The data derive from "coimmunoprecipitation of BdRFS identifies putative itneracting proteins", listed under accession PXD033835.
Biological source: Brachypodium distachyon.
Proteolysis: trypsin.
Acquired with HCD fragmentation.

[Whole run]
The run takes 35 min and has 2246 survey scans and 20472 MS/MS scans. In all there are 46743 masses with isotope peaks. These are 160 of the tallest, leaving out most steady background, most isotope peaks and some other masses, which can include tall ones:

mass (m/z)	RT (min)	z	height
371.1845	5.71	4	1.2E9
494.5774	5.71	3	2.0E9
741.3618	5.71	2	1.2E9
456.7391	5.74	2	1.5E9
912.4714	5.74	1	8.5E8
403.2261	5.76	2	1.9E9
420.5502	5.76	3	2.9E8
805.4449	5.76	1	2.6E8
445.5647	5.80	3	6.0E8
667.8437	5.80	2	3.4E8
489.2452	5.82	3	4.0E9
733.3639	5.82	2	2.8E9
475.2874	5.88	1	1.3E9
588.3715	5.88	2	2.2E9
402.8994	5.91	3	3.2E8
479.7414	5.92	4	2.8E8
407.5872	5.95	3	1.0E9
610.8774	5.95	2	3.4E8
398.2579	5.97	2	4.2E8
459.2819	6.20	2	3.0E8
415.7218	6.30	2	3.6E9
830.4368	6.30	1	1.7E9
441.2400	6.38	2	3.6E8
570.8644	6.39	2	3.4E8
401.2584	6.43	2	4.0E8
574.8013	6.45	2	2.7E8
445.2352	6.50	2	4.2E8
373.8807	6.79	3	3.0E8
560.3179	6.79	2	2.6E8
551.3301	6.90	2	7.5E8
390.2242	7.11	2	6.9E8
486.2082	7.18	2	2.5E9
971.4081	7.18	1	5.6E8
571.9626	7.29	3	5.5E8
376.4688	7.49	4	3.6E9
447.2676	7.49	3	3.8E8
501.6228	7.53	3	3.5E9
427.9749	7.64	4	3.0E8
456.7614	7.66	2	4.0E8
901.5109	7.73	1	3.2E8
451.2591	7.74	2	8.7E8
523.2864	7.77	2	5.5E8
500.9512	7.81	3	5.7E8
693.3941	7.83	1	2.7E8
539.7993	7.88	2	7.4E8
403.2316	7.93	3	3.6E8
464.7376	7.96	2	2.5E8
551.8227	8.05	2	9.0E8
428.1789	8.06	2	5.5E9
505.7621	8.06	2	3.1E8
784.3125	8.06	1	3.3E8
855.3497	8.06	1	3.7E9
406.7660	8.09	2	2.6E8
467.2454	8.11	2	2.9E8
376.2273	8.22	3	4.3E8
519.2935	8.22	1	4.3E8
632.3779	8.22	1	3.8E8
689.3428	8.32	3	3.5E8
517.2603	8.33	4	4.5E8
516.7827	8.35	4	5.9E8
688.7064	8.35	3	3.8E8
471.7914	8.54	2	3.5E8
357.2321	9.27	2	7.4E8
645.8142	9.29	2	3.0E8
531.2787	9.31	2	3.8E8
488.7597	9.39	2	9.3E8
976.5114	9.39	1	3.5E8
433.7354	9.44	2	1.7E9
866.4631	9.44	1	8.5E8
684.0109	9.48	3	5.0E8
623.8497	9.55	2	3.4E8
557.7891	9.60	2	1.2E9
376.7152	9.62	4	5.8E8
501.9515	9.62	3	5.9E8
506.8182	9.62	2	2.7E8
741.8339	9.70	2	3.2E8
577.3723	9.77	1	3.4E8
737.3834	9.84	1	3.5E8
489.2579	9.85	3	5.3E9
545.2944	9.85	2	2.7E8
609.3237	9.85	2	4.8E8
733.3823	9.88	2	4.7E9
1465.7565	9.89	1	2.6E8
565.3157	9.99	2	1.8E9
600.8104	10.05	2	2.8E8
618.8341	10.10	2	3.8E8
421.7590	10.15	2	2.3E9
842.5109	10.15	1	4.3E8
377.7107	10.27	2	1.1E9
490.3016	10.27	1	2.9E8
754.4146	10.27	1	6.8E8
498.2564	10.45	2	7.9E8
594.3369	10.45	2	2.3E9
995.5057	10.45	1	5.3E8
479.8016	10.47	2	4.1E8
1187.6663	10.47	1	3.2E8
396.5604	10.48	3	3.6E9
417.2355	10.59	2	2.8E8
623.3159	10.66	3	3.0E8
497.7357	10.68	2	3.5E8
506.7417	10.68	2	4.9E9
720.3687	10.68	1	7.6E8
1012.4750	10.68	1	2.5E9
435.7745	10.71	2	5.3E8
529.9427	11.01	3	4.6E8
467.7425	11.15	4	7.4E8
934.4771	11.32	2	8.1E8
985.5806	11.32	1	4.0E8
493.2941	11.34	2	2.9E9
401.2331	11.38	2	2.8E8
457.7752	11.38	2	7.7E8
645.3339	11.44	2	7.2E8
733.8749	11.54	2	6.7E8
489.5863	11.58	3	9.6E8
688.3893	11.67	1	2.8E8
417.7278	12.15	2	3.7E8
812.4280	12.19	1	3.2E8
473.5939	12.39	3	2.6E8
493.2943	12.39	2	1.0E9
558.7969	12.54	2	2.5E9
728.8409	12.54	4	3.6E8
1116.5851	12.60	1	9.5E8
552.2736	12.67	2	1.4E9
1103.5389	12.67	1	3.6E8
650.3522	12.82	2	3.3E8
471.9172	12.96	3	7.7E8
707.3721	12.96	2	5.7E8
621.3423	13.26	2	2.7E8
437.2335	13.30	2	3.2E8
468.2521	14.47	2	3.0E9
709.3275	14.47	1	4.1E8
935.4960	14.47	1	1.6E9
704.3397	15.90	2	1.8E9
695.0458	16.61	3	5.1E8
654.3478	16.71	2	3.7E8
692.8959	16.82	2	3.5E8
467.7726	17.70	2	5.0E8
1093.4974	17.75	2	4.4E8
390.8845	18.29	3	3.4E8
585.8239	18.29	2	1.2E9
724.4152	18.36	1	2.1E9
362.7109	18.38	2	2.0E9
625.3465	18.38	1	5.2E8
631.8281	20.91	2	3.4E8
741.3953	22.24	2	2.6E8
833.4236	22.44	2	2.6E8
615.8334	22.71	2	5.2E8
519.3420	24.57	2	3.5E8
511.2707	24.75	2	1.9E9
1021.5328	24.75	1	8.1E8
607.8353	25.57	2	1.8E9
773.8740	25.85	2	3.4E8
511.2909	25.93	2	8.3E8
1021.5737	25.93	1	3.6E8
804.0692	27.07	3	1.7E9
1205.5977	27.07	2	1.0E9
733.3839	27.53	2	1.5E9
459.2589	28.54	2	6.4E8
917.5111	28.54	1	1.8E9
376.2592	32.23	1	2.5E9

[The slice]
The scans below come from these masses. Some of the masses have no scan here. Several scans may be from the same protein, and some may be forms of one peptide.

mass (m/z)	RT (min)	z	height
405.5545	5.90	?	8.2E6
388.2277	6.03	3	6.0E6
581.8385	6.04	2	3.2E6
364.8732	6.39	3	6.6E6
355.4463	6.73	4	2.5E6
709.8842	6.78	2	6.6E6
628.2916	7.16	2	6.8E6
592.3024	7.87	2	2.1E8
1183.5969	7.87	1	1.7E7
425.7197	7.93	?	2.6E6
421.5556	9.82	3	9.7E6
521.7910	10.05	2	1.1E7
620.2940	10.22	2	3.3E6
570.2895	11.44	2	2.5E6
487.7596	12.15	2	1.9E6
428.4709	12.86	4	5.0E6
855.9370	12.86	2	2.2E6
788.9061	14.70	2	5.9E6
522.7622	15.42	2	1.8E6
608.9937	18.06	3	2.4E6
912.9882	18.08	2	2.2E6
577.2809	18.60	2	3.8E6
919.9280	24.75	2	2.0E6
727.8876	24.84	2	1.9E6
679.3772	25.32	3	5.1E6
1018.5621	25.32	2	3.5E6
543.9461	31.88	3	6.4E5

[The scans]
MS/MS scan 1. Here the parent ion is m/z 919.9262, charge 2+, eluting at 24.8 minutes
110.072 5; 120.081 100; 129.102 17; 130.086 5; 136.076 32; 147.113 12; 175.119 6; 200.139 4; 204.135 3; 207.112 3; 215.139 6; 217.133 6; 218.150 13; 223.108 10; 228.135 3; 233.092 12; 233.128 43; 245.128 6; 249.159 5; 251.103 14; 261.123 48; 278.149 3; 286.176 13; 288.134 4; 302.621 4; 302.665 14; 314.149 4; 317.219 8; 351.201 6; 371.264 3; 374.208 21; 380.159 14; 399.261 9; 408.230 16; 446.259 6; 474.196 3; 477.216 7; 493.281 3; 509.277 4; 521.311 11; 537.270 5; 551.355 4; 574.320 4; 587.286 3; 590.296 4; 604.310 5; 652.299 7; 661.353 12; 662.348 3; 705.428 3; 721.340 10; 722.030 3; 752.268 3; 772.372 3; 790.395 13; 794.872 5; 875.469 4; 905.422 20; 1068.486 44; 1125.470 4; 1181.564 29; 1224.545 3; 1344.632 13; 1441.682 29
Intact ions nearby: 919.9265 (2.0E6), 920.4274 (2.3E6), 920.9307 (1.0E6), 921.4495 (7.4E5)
Likeliest peptide: YSFPYLYDESQEVAK
Est. probability: 0.99
Source protein: Thioredoxin domain-containing protein (LOC100836277, I1H2C0)
Annotated peaks: 120.081 [immonium F], 129.102 [y1-H2O], 130.086 [y1-NH3], 136.076 [immonium Y], 147.113 [y1], 200.139 [y2-H2O], 217.133 [int. FP-CO], 218.150 [y2], 223.108 [a2], 233.092 [b2-H2O], 233.128 [int. PY-CO], 245.128 [int. FP], 251.103 [b2], 261.123 [int. PY], 317.219 [y3], 374.208 [int. PYL], 380.159 [b3-H2O], 446.259 [y4], 477.216 [b4-H2O], 537.270 [int. PYLY], 574.320 [y5], 652.299 [int. PYLYD], 661.353 [y6], 721.340 [y12^2+], 790.395 [y7], 905.422 [y8], 1068.486 [y9], 1181.564 [y10], 1344.632 [y11], 1441.682 [y12]

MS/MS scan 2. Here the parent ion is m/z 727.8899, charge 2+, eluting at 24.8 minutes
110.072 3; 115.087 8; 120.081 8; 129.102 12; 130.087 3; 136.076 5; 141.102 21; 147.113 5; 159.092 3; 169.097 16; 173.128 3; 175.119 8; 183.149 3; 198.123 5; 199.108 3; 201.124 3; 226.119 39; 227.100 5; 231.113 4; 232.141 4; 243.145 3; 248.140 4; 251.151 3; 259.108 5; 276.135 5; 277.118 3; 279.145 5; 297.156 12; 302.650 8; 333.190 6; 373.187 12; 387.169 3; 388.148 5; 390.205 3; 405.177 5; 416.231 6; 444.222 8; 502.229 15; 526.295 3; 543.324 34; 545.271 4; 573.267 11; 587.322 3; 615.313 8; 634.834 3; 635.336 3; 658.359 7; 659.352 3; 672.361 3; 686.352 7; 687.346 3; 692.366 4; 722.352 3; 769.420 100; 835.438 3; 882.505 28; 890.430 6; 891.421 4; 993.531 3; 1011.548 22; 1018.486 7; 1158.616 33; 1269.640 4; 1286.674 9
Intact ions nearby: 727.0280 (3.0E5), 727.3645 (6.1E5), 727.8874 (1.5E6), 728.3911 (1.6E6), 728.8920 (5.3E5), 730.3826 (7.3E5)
Likeliest peptide: APQFELPEPLTGR
Est. probability: 0.99
Source protein: Thioredoxin domain-containing protein (LOC100836277, I1H2C0)
Annotated peaks: 120.081 [immonium F], 141.102 [a2], 169.097 [b2], 175.119 [y1], 198.123 [int. PQ-CO], 226.119 [int. PQ], 232.141 [y2], 248.140 [int. QF-CO], 259.108 [int. FE-H2O], 276.135 [int. QF], 277.118 [int. FE], 279.145 [b3-H2O], 297.156 [b3], 333.190 [y3], 373.187 [int. PQF], 387.169 [int. QFE-H2O], 390.205 [int. FEL], 405.177 [int. QFE], 416.231 [a4], 444.222 [b4], 502.229 [int. PQFE], 526.295 [y5-NH3], 543.324 [y5], 545.271 [a5], 573.267 [b5], 615.313 [int. PQFEL], 634.834 [y11-H2O^2+], 635.336 [y11-H2O^2+ 13C], 658.359 [a6], 686.352 [b6], 692.366 [y12^2+], 769.420 [y7], 882.505 [y8], 993.531 [y9-H2O], 1011.548 [y9], 1158.616 [y10], 1269.640 [y11-NH3], 1286.674 [y11]

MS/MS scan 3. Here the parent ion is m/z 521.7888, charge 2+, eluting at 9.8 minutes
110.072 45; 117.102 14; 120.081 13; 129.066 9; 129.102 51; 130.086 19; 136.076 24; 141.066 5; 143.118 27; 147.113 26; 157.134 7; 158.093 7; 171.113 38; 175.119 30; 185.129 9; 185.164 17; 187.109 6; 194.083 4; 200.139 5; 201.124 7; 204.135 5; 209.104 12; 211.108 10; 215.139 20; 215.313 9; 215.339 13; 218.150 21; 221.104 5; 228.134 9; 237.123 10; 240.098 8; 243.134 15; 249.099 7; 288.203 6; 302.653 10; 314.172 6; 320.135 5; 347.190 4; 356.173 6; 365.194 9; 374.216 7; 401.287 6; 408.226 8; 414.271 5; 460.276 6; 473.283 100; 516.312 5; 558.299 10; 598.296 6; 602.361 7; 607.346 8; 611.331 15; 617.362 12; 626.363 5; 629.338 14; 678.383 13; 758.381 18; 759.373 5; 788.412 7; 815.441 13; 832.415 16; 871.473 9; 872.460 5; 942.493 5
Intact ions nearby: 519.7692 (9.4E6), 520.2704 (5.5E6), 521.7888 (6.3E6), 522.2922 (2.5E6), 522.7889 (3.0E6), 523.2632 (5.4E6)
Likeliest peptide: VQHAFLEAK
Est. probability: 0.99
Source protein: FAD-binding FR-type domain-containing protein (LOC100838388, I1HJ25)
Annotated peaks: 110.072 [immonium H], 120.081 [immonium F], 129.102 [y1-H2O], 130.086 [y1-NH3], 147.113 [y1], 200.139 [a2], 201.124 [y2-NH3], 211.108 [b2-NH3], 218.150 [y2], 228.134 [b2], 314.172 [int. LEA], 347.190 [y3], 356.173 [int. HAF], 365.194 [b3], 408.226 [y7^2+], 460.276 [y4], 607.346 [y5], 678.383 [y6], 815.441 [y7]

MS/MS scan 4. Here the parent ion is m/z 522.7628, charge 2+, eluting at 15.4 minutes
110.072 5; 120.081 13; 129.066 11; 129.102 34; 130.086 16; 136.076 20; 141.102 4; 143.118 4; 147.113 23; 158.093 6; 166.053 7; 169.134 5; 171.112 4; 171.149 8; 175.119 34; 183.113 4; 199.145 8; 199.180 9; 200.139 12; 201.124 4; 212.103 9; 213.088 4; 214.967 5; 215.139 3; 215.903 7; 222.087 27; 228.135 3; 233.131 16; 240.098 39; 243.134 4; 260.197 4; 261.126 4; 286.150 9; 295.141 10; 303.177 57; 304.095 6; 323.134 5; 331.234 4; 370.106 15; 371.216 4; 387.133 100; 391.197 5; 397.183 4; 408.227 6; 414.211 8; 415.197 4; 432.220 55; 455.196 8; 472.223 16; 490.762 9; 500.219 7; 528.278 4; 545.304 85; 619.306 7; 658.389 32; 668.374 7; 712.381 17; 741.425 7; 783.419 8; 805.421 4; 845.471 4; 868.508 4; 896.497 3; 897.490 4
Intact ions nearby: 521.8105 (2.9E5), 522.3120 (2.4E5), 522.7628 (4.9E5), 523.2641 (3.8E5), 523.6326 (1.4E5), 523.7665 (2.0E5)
Likeliest peptide: [-17.0265]-QQM[+15.9949]ILEQR
Est. probability: 0.99
Source protein: 50S ribosomal protein 5, chloroplastic (LOC100845895, I1HEJ8)
Annotated peaks: 158.093 [y1-NH3], 175.119 [y1], 212.103 [a2], 215.139 [int. LE-CO], 222.087 [b2-H2O], 233.131 [int. M[+15.9949]I-CO], 240.098 [b2], 243.134 [int. LE], 261.126 [int. M[+15.9949]I], 286.150 [y2-NH3], 303.177 [y2], 323.134 [b3-CH4SO], 370.106 [b3-NH3], 387.133 [b3], 414.211 [y3-H2O], 415.197 [y3-NH3], 432.220 [y3], 472.223 [a4], 490.762 [p-CH4SO^2+], 500.219 [b4], 528.278 [y4-NH3], 545.304 [y4], 658.389 [y5], 741.425 [y6-CH4SO], 805.421 [y6]

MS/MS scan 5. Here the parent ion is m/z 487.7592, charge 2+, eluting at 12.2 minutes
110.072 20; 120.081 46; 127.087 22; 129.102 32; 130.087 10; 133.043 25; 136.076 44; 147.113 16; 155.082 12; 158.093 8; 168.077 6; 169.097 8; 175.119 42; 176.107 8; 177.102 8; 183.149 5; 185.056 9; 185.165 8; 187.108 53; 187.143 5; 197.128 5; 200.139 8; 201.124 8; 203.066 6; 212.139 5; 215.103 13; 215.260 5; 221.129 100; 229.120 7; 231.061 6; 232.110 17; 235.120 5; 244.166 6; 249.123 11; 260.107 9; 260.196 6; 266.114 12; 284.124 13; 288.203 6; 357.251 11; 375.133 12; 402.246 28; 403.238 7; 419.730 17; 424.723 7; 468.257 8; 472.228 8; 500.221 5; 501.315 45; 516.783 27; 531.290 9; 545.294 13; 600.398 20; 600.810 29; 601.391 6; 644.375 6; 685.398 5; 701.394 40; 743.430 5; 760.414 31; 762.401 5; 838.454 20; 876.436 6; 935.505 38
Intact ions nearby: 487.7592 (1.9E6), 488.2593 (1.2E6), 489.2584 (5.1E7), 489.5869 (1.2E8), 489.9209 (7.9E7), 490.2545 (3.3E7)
Likeliest peptide: DVC[+57.0215]VVGVAR
Est. probability: 0.99
Source protein: Acetyl-CoA C-acetyltransferase (LOC100836749, I1HB91)
Annotated peaks: 133.043 [immonium C(cam)], 158.093 [y1-NH3], 175.119 [y1], 187.108 [a2], 215.103 [b2], 375.133 [b3], 402.246 [y4], 501.315 [y5], 760.414 [y7]

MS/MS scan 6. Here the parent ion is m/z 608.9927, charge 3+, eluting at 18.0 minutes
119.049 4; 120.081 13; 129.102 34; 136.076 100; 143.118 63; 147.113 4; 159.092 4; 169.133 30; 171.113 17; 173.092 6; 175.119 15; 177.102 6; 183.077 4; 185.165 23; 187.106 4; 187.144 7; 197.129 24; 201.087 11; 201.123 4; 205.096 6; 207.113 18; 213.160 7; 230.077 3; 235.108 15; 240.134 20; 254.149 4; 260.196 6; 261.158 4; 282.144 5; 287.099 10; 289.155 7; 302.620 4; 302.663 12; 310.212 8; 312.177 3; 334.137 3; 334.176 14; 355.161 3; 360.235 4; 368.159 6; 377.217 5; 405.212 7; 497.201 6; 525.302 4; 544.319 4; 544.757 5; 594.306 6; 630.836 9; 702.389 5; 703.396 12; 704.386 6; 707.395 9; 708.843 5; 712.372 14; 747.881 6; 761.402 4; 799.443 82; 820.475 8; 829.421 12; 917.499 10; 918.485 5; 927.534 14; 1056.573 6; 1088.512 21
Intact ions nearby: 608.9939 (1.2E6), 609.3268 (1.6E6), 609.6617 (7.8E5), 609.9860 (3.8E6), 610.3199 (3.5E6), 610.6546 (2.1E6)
Likeliest peptide: IVPVLSQPDDSWQGKR
Est. probability: 0.90
Source protein: FAD-binding FR-type domain-containing protein (LOC100838388, I1HJ25)
Annotated peaks: 159.092 [immonium W], 175.119 [y1], 185.165 [a2], 213.160 [b2], 310.212 [b3], 360.235 [y3], 544.757 [y9^2+], 708.843 [y12^2+], 761.402 [y6], 1088.512 [y9]
Probably mixed in: GIYAYGFEKPSAIQQR (3+), giving 171.113 [b2], 334.176 [b3], 405.212 [b4], 544.319 [y4], 702.389 [y6], 799.443 [y7], 927.534 [y8], 1056.573 [y9]

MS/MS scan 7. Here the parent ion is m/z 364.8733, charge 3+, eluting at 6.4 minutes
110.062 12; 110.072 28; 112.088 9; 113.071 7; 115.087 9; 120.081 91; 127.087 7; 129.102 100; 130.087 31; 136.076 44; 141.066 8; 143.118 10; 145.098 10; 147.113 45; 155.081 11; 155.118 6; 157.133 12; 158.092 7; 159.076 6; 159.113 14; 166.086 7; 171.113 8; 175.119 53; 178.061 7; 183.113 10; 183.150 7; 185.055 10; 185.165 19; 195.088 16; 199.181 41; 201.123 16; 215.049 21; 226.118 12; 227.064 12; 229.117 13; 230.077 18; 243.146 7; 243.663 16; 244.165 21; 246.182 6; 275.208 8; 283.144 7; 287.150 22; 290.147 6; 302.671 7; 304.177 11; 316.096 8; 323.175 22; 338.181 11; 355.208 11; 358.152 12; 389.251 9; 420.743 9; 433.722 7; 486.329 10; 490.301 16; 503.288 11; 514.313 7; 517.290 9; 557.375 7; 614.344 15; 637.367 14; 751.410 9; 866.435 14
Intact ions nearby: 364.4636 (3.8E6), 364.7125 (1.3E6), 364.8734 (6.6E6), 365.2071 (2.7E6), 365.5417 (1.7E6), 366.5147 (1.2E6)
Likeliest peptide: LIDNFTNKK
Est. probability: 0.99
Source protein: phenylalanine--tRNA ligase (LOC100836276, I1IHX5)
Annotated peaks: 120.081 [immonium F], 129.102 [y1-H2O], 130.087 [y1-NH3], 147.113 [y1], 199.181 [a2], 275.208 [y2], 389.251 [y3], 433.722 [y7^2+], 490.301 [y4], 637.367 [y5], 751.410 [y6], 866.435 [y7]

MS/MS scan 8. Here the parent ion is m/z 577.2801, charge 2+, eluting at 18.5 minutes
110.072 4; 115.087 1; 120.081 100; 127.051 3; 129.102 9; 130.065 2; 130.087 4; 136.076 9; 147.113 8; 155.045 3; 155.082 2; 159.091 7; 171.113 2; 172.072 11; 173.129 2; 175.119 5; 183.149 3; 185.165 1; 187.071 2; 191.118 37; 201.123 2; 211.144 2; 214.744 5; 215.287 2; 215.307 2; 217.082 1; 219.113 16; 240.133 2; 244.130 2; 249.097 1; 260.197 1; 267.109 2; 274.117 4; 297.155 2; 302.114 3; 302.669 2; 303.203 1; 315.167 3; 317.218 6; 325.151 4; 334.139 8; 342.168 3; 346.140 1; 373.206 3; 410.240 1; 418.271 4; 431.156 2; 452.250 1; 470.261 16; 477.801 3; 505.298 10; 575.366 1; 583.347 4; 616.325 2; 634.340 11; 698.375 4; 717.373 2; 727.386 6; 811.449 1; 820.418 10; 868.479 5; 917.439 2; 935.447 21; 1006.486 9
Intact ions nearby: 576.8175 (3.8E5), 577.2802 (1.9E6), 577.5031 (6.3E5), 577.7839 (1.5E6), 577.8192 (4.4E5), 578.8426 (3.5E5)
Likeliest peptide: FADWESTGLK
Est. probability: 0.99
Source protein: FAD-binding FR-type domain-containing protein (LOC100838388, I1HJ25)
Annotated peaks: 120.081 [immonium F], 129.102 [y1-H2O], 130.087 [y1-NH3], 147.113 [y1], 159.091 [immonium W], 171.113 [int. GL], 187.071 [int. AD], 191.118 [a2], 217.082 [int. ES], 219.113 [b2], 260.197 [y2], 274.117 [int. DW-CO], 302.114 [int. DW], 317.218 [y3], 334.139 [b3], 431.156 [int. DWE], 505.298 [y5], 616.325 [y6-H2O], 634.340 [y6], 820.418 [y7], 917.439 [y8-H2O], 935.447 [y8], 1006.486 [y9]
Probably mixed in: GNLGIDLPPEK (2+), giving 172.072 [b2], 373.206 [y3], 470.261 [y4], 583.347 [y5], 698.375 [y6], 868.479 [y8]

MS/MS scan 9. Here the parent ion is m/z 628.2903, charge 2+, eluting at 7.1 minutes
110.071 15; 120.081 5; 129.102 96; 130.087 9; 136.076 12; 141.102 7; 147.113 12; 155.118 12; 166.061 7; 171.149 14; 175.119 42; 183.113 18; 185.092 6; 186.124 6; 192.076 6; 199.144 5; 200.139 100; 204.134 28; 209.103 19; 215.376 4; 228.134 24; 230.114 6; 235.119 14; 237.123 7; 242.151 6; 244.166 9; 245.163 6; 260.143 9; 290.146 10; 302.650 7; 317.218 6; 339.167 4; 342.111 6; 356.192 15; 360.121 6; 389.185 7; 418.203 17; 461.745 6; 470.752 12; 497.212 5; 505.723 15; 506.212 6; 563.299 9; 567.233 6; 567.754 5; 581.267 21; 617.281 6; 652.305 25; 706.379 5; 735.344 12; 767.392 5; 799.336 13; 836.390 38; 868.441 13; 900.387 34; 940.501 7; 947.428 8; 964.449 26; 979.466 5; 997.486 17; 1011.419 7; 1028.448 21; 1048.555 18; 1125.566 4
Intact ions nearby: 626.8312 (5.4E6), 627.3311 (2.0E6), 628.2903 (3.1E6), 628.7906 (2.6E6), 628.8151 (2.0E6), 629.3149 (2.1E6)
Likeliest peptide: NLQTM[+15.9949]AYQDR
Est. probability: 0.99
Source protein: FAD-binding FR-type domain-containing protein (LOC100838388, I1HJ25)
Annotated peaks: 136.076 [immonium Y], 175.119 [y1], 200.139 [a2], 228.134 [b2], 290.146 [y2], 339.167 [b3-NH3], 356.192 [b3], 418.203 [y3], 505.723 [y8-H2O^2+], 506.212 [y8-NH3^2+], 581.267 [y4], 652.305 [y5], 735.344 [y6-CH4SO], 799.336 [y6], 836.390 [y7-CH4SO], 900.387 [y7], 964.449 [y8-CH4SO], 1011.419 [y8-NH3], 1028.448 [y8]
Probably mixed in: MKETAESYLGK (2+), giving 147.113 [y1], 204.134 [y2], 260.143 [b2], 317.218 [y3], 389.185 [b3], 767.392 [y7], 868.441 [y8], 997.486 [y9]

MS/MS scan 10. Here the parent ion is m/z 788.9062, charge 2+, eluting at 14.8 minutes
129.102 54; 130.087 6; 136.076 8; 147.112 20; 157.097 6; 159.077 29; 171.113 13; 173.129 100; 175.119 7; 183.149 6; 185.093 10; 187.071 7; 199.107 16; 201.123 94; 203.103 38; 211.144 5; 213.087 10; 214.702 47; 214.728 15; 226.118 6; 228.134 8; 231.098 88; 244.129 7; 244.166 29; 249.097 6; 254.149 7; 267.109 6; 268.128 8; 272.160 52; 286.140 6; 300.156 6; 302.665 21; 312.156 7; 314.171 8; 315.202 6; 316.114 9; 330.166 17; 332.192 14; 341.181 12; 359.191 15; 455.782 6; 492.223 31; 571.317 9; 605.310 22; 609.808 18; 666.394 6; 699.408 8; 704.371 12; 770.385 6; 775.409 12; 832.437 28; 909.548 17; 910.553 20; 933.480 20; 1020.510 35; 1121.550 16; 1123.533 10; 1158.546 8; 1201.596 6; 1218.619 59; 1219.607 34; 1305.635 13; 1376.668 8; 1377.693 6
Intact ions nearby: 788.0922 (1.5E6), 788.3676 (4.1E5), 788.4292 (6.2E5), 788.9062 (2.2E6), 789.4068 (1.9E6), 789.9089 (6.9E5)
Likeliest peptide: SIASPTSTGAVLC[+57.0215]GQK
Est. probability: 0.99
Source protein: FAD-binding FR-type domain-containing protein (LOC100838388, I1HJ25)
Annotated peaks: 129.102 [y1-H2O], 130.087 [y1-NH3], 147.112 [y1], 157.097 [int. SP-CO], 159.077 [int. AS], 171.113 [int. AV], 173.129 [a2], 185.093 [int. SP], 199.107 [int. PT], 201.123 [b2], 228.134 [int. GAV], 244.166 [a3], 254.149 [b3-H2O], 268.128 [int. SPT-H2O], 272.160 [b3], 286.140 [int. SPT], 332.192 [y3], 341.181 [b4-H2O], 359.191 [b4], 492.223 [y4], 605.310 [y5], 609.808 [y12^2+], 704.371 [y6], 775.409 [y7], 832.437 [y8], 933.480 [y9], 1020.510 [y10], 1121.550 [y11], 1201.596 [y12-NH3], 1218.619 [y12], 1305.635 [y13], 1376.668 [y14]
Probably mixed in: TEVYDKKPDVFEPLKAGQAPK (3+), giving 231.098 [b2], 315.202 [y3], 330.166 [b3], 571.317 [y6], 699.408 [y7], 909.548 [y9]

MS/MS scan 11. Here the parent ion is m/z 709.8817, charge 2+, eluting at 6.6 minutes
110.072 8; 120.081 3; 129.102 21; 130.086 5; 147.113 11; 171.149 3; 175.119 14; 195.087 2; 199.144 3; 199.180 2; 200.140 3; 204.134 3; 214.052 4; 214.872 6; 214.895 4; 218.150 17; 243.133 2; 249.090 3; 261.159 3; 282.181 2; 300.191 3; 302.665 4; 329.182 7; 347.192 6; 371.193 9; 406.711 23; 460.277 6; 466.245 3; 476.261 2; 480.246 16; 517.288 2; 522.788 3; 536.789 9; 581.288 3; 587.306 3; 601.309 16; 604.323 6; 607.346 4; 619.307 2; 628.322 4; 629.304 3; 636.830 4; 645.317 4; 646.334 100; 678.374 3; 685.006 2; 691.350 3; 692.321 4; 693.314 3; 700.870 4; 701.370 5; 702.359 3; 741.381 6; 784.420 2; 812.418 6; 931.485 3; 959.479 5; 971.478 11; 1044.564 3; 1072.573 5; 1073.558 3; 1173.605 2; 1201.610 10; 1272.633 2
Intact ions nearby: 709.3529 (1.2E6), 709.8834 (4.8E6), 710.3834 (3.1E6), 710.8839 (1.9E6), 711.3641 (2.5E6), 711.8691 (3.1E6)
Relative to scan 3, the neutral mass is about 376.19 Da heavier. Recurring here: scan 3's y1, y2, y3, y4 and y5. Shifted by that mass: scan 3's b2 to 604.323 (b5 here), b3 to 741.381 (b6 here).
Likeliest peptide: RGYVQHAFLEAK
Est. probability: 0.99
Source protein: FAD-binding FR-type domain-containing protein (LOC100838388, I1HJ25)
Annotated peaks: 110.072 [immonium H], 120.081 [immonium F], 129.102 [y1-H2O], 130.086 [y1-NH3], 147.113 [y1], 200.140 [y2-H2O], 218.150 [y2], 243.133 [int. LE], 261.159 [int. FL], 329.182 [y3-H2O], 347.192 [y3], 371.193 [b6^2+], 406.711 [b7^2+], 460.277 [y4], 476.261 [b4], 480.246 [b8^2+], 536.789 [b9^2+], 601.309 [b10^2+], 604.323 [b5], 607.346 [y5], 636.830 [b11^2+], 700.870 [p-H2O^2+], 701.370 [p-NH3^2+], 741.381 [b6], 784.420 [a7], 812.418 [b7], 931.485 [a8], 959.479 [b8], 1072.573 [b9], 1201.610 [b10]

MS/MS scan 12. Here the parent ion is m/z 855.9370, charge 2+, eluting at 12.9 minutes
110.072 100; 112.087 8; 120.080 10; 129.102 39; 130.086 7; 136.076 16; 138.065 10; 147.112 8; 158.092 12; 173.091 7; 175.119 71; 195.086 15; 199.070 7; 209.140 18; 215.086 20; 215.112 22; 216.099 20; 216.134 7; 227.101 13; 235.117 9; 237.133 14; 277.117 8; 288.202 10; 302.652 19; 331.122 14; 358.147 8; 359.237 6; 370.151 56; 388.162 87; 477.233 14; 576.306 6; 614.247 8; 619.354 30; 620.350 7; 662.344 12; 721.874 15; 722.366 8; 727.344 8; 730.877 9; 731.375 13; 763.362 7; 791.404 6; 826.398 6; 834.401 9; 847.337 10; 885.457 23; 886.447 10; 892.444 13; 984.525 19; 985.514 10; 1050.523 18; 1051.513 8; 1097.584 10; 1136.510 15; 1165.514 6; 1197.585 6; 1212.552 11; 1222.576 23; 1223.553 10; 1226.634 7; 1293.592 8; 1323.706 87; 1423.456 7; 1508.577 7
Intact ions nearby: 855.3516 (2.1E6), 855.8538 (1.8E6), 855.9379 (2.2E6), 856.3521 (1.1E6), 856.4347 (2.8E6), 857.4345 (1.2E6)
Likeliest peptide: SYHPEIVHEPAIYR
Est. probability: 0.99
Source protein: Cyanate hydratase (LOC100834419, I1I4L3)
Annotated peaks: 110.072 [immonium H], 112.087 [immonium R-NH3], 136.076 [immonium Y], 158.092 [y1-NH3], 175.119 [y1], 209.140 [int. VH-CO], 227.101 [int. PE], 235.117 [int. HP], 237.133 [int. VH], 370.151 [b3-H2O], 388.162 [b3], 614.247 [b5], 619.354 [y5], 662.344 [y11^2+], 721.874 [y12-H2O^2+], 722.366 [y12-NH3^2+], 727.344 [b6], 730.877 [y12^2+], 731.375 [y6-NH3], 826.398 [b7], 885.457 [y7], 984.525 [y8], 1226.634 [y10], 1323.706 [y11]

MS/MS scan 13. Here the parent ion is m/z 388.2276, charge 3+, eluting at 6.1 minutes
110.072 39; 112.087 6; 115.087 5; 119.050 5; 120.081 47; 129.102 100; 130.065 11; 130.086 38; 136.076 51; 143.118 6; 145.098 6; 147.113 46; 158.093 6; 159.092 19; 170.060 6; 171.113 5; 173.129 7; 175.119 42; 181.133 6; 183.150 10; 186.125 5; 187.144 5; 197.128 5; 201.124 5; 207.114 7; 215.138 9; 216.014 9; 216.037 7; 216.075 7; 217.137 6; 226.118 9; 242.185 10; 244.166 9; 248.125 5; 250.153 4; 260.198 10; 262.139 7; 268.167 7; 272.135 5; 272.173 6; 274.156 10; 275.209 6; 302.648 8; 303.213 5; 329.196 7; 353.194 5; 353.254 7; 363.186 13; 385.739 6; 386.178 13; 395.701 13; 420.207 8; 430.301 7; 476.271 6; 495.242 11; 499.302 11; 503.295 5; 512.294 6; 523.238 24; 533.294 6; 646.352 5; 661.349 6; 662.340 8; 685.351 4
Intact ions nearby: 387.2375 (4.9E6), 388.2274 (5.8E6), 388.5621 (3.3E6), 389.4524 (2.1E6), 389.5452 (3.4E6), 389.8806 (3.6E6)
Likeliest peptide: RDNHPLGILK
Est. probability: 0.99
Source protein: phenylalanine--tRNA ligase (LOC100836276, I1IHX5)
Annotated peaks: 110.072 [immonium H], 112.087 [immonium R-NH3], 129.102 [y1-H2O], 130.086 [y1-NH3], 147.113 [y1], 187.144 [y3^2+], 242.185 [y2-H2O], 260.198 [y2], 268.167 [int. PLG], 272.135 [b2], 386.178 [b3], 395.701 [b7^2+], 430.301 [y4], 495.242 [a4], 523.238 [b4]

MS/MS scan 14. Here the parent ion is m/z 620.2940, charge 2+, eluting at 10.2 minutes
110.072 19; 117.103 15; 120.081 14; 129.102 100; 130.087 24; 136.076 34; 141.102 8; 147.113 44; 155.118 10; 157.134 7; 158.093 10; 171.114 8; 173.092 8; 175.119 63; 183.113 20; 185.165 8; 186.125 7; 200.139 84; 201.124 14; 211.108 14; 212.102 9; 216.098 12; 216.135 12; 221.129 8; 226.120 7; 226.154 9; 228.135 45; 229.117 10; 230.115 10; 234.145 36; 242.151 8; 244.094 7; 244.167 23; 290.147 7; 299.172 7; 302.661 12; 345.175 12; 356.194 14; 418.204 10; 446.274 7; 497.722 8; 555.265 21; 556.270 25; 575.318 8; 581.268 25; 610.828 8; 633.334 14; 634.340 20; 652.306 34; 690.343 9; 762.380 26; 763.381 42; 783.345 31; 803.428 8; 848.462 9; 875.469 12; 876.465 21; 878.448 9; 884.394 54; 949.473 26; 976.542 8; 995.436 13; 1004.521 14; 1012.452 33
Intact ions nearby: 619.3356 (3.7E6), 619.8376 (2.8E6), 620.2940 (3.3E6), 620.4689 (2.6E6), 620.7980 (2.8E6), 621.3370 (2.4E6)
Against scan 9, the neutral mass is about 15.99 Da lighter. The peaks in common include that scan's b2, b3, y1, y2, y3, y4 and y5. Shifted by that mass: scan 9's y6 to 783.345, y7 to 884.394, y8 to 1012.452.
Likeliest peptide: NLQTMAYQDR
Est. probability: 0.99
Source protein: FAD-binding FR-type domain-containing protein (LOC100838388, I1HJ25)
Annotated peaks: 136.076 [immonium Y], 158.093 [y1-NH3], 175.119 [y1], 200.139 [a2], 211.108 [b2-NH3], 228.135 [b2], 290.147 [y2], 356.194 [b3], 418.204 [y3], 497.722 [y8-H2O^2+], 581.268 [y4], 652.306 [y5], 783.345 [y6], 884.394 [y7], 1012.452 [y8]

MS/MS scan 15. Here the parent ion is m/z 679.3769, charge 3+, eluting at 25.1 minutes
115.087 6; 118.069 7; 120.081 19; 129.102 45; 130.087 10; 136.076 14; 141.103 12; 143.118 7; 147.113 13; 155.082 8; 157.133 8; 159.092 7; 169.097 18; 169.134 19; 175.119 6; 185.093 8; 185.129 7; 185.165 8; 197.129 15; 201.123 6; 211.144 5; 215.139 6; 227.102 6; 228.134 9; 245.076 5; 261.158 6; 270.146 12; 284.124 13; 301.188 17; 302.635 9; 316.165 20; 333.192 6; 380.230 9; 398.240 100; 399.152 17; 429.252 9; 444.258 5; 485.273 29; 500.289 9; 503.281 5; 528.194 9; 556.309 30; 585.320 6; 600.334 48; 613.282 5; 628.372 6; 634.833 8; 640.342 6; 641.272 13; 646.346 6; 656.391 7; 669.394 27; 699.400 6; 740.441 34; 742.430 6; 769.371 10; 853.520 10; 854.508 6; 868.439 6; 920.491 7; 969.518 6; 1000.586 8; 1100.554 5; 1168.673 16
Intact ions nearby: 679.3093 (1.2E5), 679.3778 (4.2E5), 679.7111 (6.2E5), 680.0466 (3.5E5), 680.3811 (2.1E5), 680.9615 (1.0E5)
Likeliest peptide: VPGEDELKPAFLAIASPPGK
Est. probability: 0.99
Source protein: FAD-binding FR-type domain-containing protein (LOC100838388, I1HJ25)
Annotated peaks: 120.081 [immonium F], 129.102 [y1-H2O], 130.087 [y1-NH3], 141.103 [int. PA-CO], 147.113 [y1], 155.082 [int. PG], 157.133 [int. LA-CO], 169.097 [int. PA], 169.134 [a2], 185.093 [int. SP], 185.129 [int. LA], 197.129 [b2], 245.076 [int. ED], 261.158 [int. FL], 270.146 [y6-NH3^2+], 284.124 [int. PGE], 301.188 [y3], 316.165 [int. PAF], 380.230 [y4-H2O], 398.240 [y4], 399.152 [int. PGED], 429.252 [int. PAFL], 444.258 [int. KPAF], 485.273 [y5], 500.289 [int. PAFLA], 528.194 [int. PGEDE], 556.309 [y6], 669.394 [y7], 853.520 [y9], 868.439 [b8], 920.491 [y18^2+], 1000.586 [y10], 1168.673 [y12]

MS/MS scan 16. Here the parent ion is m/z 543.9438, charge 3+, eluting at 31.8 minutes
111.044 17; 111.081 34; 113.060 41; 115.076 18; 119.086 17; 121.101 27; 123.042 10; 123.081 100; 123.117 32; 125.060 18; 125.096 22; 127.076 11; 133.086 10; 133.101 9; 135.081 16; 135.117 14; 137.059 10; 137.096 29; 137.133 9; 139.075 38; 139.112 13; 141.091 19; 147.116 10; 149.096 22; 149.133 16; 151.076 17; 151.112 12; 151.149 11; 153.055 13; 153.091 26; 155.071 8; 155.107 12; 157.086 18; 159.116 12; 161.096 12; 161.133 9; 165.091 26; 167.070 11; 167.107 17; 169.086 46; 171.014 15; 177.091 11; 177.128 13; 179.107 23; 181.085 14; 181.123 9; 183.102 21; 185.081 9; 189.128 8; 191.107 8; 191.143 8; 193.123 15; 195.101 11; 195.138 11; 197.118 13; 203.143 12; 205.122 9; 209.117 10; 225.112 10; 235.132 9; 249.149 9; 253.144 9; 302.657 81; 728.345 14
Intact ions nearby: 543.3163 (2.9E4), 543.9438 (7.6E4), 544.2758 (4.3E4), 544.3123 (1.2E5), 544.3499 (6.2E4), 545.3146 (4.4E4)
Likeliest peptide: no confident match

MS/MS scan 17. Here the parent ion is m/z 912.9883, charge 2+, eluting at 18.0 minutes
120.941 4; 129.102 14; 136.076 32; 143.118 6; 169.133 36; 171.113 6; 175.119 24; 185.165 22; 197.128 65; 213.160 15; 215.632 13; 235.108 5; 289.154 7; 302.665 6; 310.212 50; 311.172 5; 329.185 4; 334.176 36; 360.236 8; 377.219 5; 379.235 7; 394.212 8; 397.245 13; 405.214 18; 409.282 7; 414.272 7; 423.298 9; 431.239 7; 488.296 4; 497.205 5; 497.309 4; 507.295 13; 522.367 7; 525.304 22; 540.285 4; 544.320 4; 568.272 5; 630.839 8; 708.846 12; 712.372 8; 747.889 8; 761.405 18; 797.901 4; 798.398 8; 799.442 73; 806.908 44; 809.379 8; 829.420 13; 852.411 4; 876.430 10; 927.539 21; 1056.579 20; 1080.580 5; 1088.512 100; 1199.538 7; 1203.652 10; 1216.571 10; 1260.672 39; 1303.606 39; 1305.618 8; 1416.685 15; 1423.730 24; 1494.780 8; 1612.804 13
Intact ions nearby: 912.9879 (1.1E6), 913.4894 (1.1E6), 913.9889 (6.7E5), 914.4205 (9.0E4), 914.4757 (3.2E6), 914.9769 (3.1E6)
The same neutral mass as scan 6, at another charge and at about the same time. Recurring here: scan 6's b2, b3, y1, y3, y6, y9 and y12^2+.
Likeliest peptide: IVPVLSQPDDSWQGKR
Est. probability: 0.99
Source protein: FAD-binding FR-type domain-containing protein (LOC100838388, I1HJ25)
Annotated peaks: 175.119 [y1], 185.165 [a2], 213.160 [b2], 310.212 [b3], 360.236 [y3], 397.245 [int. PVLS], 409.282 [b4], 488.296 [y4], 522.367 [b5], 525.304 [int. PVLSQ], 708.846 [y12^2+], 761.405 [y6], 797.901 [y14-H2O^2+], 798.398 [y14-NH3^2+], 806.908 [y14^2+], 876.430 [y7], 1088.512 [y9], 1199.538 [y10-NH3], 1216.571 [y10], 1303.606 [y11], 1416.685 [y12], 1612.804 [y14]

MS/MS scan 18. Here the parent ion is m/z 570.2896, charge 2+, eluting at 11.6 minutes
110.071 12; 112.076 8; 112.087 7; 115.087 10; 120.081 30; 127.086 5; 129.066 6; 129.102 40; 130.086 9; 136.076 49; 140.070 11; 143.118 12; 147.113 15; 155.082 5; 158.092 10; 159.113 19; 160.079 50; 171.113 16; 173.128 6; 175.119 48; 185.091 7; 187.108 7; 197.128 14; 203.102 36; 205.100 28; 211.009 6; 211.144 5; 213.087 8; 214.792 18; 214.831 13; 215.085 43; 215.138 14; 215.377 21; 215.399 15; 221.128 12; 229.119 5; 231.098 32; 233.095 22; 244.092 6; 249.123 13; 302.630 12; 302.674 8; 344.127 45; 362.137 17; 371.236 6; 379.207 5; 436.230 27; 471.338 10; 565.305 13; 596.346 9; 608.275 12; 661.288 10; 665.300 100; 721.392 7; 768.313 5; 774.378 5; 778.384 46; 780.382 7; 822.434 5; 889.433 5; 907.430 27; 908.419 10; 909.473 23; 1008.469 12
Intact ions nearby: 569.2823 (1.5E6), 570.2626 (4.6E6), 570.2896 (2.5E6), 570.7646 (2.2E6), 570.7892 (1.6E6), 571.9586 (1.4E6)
Likeliest peptide: TESTGVSVGFR
Est. probability: 0.90
Source protein: Thioredoxin domain-containing protein (LOC100836277, I1H2C0)
Annotated peaks: 112.087 [immonium R-NH3], 120.081 [immonium F], 158.092 [y1-NH3], 175.119 [y1], 203.102 [a2], 213.087 [b2-H2O], 231.098 [b2], 379.207 [y3], 565.305 [y5], 721.392 [y7], 822.434 [y8], 909.473 [y9]

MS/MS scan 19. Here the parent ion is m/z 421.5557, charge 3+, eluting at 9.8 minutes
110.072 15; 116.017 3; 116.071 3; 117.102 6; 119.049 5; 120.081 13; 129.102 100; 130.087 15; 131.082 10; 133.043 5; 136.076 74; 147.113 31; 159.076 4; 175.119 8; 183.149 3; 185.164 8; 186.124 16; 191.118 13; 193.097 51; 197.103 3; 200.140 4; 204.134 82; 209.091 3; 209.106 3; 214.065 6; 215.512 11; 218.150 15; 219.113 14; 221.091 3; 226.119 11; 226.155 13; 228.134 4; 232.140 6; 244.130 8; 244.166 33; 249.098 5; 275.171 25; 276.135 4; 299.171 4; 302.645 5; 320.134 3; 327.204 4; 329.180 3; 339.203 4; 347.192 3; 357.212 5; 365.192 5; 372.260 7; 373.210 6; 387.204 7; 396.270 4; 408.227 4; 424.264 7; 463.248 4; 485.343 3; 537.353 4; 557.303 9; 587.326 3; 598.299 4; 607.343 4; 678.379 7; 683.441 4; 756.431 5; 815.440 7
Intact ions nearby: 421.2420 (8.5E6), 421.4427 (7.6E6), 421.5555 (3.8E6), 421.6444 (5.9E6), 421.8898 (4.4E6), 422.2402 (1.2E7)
Against scan 11, the neutral mass is about 156.10 Da lighter. Shared peaks include that scan's y1, y2, y3 and y5.
Likeliest peptide: GYVQHAFLEAK
Est. probability: 0.99
Source protein: FAD-binding FR-type domain-containing protein (LOC100838388, I1HJ25)
Annotated peaks: 110.072 [immonium H], 120.081 [immonium F], 129.102 [y1-H2O], 130.087 [y1-NH3], 136.076 [immonium Y], 147.113 [y1], 193.097 [a2], 200.140 [y2-H2O], 218.150 [y2], 221.091 [b2], 329.180 [y3-H2O], 347.192 [y3], 365.192 [int. VQH], 408.227 [y7^2+], 463.248 [y8-H2O^2+], 607.343 [y5], 678.379 [y6], 815.440 [y7]

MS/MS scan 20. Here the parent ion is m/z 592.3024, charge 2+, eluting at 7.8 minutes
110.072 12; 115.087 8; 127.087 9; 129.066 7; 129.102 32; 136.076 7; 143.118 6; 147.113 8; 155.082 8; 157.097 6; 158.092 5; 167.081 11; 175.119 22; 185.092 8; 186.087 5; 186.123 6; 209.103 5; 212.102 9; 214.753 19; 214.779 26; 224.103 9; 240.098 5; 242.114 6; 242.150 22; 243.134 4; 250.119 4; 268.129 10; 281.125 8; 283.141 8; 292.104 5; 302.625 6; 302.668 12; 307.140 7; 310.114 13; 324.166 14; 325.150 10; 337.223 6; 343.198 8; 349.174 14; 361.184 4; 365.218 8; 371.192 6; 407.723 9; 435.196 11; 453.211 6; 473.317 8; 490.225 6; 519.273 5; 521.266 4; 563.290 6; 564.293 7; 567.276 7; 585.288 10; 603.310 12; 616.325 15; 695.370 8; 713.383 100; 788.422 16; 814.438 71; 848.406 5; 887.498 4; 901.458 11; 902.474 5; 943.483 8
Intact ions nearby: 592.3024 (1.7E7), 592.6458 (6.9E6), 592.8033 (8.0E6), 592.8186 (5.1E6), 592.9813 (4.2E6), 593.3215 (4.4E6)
Likeliest peptide: AGGPSTPPGISDK
Est. probability: 0.99
Source protein: CP12 domain-containing protein (LOC100830724, I1HEU5)
Annotated peaks: 129.066 [b2], 129.102 [y1-H2O], 147.113 [y1], 158.092 [a3], 186.087 [b3], 212.102 [int. GGP], 224.103 [int. GPS-H2O], 242.114 [int. GPS], 283.141 [b4], 349.174 [y3], 365.218 [int. PPGI], 407.723 [y8^2+], 453.211 [b6-H2O], 519.273 [y5], 567.276 [int. PPGISD], 616.325 [y6], 695.370 [y7-H2O], 713.383 [y7], 814.438 [y8], 901.458 [y9]

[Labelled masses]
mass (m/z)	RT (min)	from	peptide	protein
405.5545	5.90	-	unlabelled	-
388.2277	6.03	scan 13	RDNHPLGILK	phenylalanine--tRNA ligase (I1IHX5)
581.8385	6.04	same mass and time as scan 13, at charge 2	RDNHPLGILK	phenylalanine--tRNA ligase (I1IHX5)
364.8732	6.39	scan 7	LIDNFTNKK	phenylalanine--tRNA ligase (I1IHX5)
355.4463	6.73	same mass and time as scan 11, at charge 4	RGYVQHAFLEAK	FAD-binding FR-type domain-containing protein (I1HJ25)
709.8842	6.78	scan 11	RGYVQHAFLEAK	FAD-binding FR-type domain-containing protein (I1HJ25)
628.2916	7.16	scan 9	NLQTM[+15.9949]AYQDR	FAD-binding FR-type domain-containing protein (I1HJ25)
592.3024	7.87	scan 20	AGGPSTPPGISDK	CP12 domain-containing protein (I1HEU5)
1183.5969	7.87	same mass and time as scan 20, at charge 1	AGGPSTPPGISDK	CP12 domain-containing protein (I1HEU5)
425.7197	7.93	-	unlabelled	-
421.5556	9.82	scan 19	GYVQHAFLEAK	FAD-binding FR-type domain-containing protein (I1HJ25)
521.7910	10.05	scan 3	VQHAFLEAK	FAD-binding FR-type domain-containing protein (I1HJ25)
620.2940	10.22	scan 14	NLQTMAYQDR	FAD-binding FR-type domain-containing protein (I1HJ25)
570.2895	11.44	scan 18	TESTGVSVGFR	Thioredoxin domain-containing protein (I1H2C0)
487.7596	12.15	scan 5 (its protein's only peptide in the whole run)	DVC[+57.0215]VVGVAR	Acetyl-CoA C-acetyltransferase (I1HB91) (rests on one peptide)
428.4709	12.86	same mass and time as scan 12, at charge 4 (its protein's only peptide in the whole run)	SYHPEIVHEPAIYR	Cyanate hydratase (I1I4L3) (rests on one peptide)
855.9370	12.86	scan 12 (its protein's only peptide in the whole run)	SYHPEIVHEPAIYR	Cyanate hydratase (I1I4L3) (rests on one peptide)
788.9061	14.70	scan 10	SIASPTSTGAVLC[+57.0215]GQK	FAD-binding FR-type domain-containing protein (I1HJ25)
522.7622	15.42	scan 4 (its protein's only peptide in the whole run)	[-17.0265]-QQM[+15.9949]ILEQR	50S ribosomal protein 5, chloroplastic (I1HEJ8) (rests on one peptide)
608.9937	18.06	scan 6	IVPVLSQPDDSWQGKR	FAD-binding FR-type domain-containing protein (I1HJ25)
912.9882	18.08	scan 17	IVPVLSQPDDSWQGKR	FAD-binding FR-type domain-containing protein (I1HJ25)
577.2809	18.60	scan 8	FADWESTGLK	FAD-binding FR-type domain-containing protein (I1HJ25)
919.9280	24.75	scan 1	YSFPYLYDESQEVAK	Thioredoxin domain-containing protein (I1H2C0)
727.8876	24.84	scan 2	APQFELPEPLTGR	Thioredoxin domain-containing protein (I1H2C0)
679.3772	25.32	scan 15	VPGEDELKPAFLAIASPPGK	FAD-binding FR-type domain-containing protein (I1HJ25)
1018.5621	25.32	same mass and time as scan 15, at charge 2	VPGEDELKPAFLAIASPPGK	FAD-binding FR-type domain-containing protein (I1HJ25)
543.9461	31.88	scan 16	unlabelled	-

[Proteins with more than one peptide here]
- Scans 1, 2 and 18: 3 peptides of Thioredoxin domain-containing protein (LOC100836277, I1H2C0). These scans cover residues 60-83 and 157-171 of its 245 residues.
- Scans 3, 6, 8, 9, 10, 11, 14, 15, 17 and 19: 8 peptides of FAD-binding FR-type domain-containing protein (LOC100838388, I1HJ25). These scans cover residues 97-116 and 203-265 of its 289 residues.
- Scans 7 and 13: 2 peptides of phenylalanine--tRNA ligase (LOC100836276, I1IHX5). These scans cover residues 115-124 and 400-408 of its 451 residues.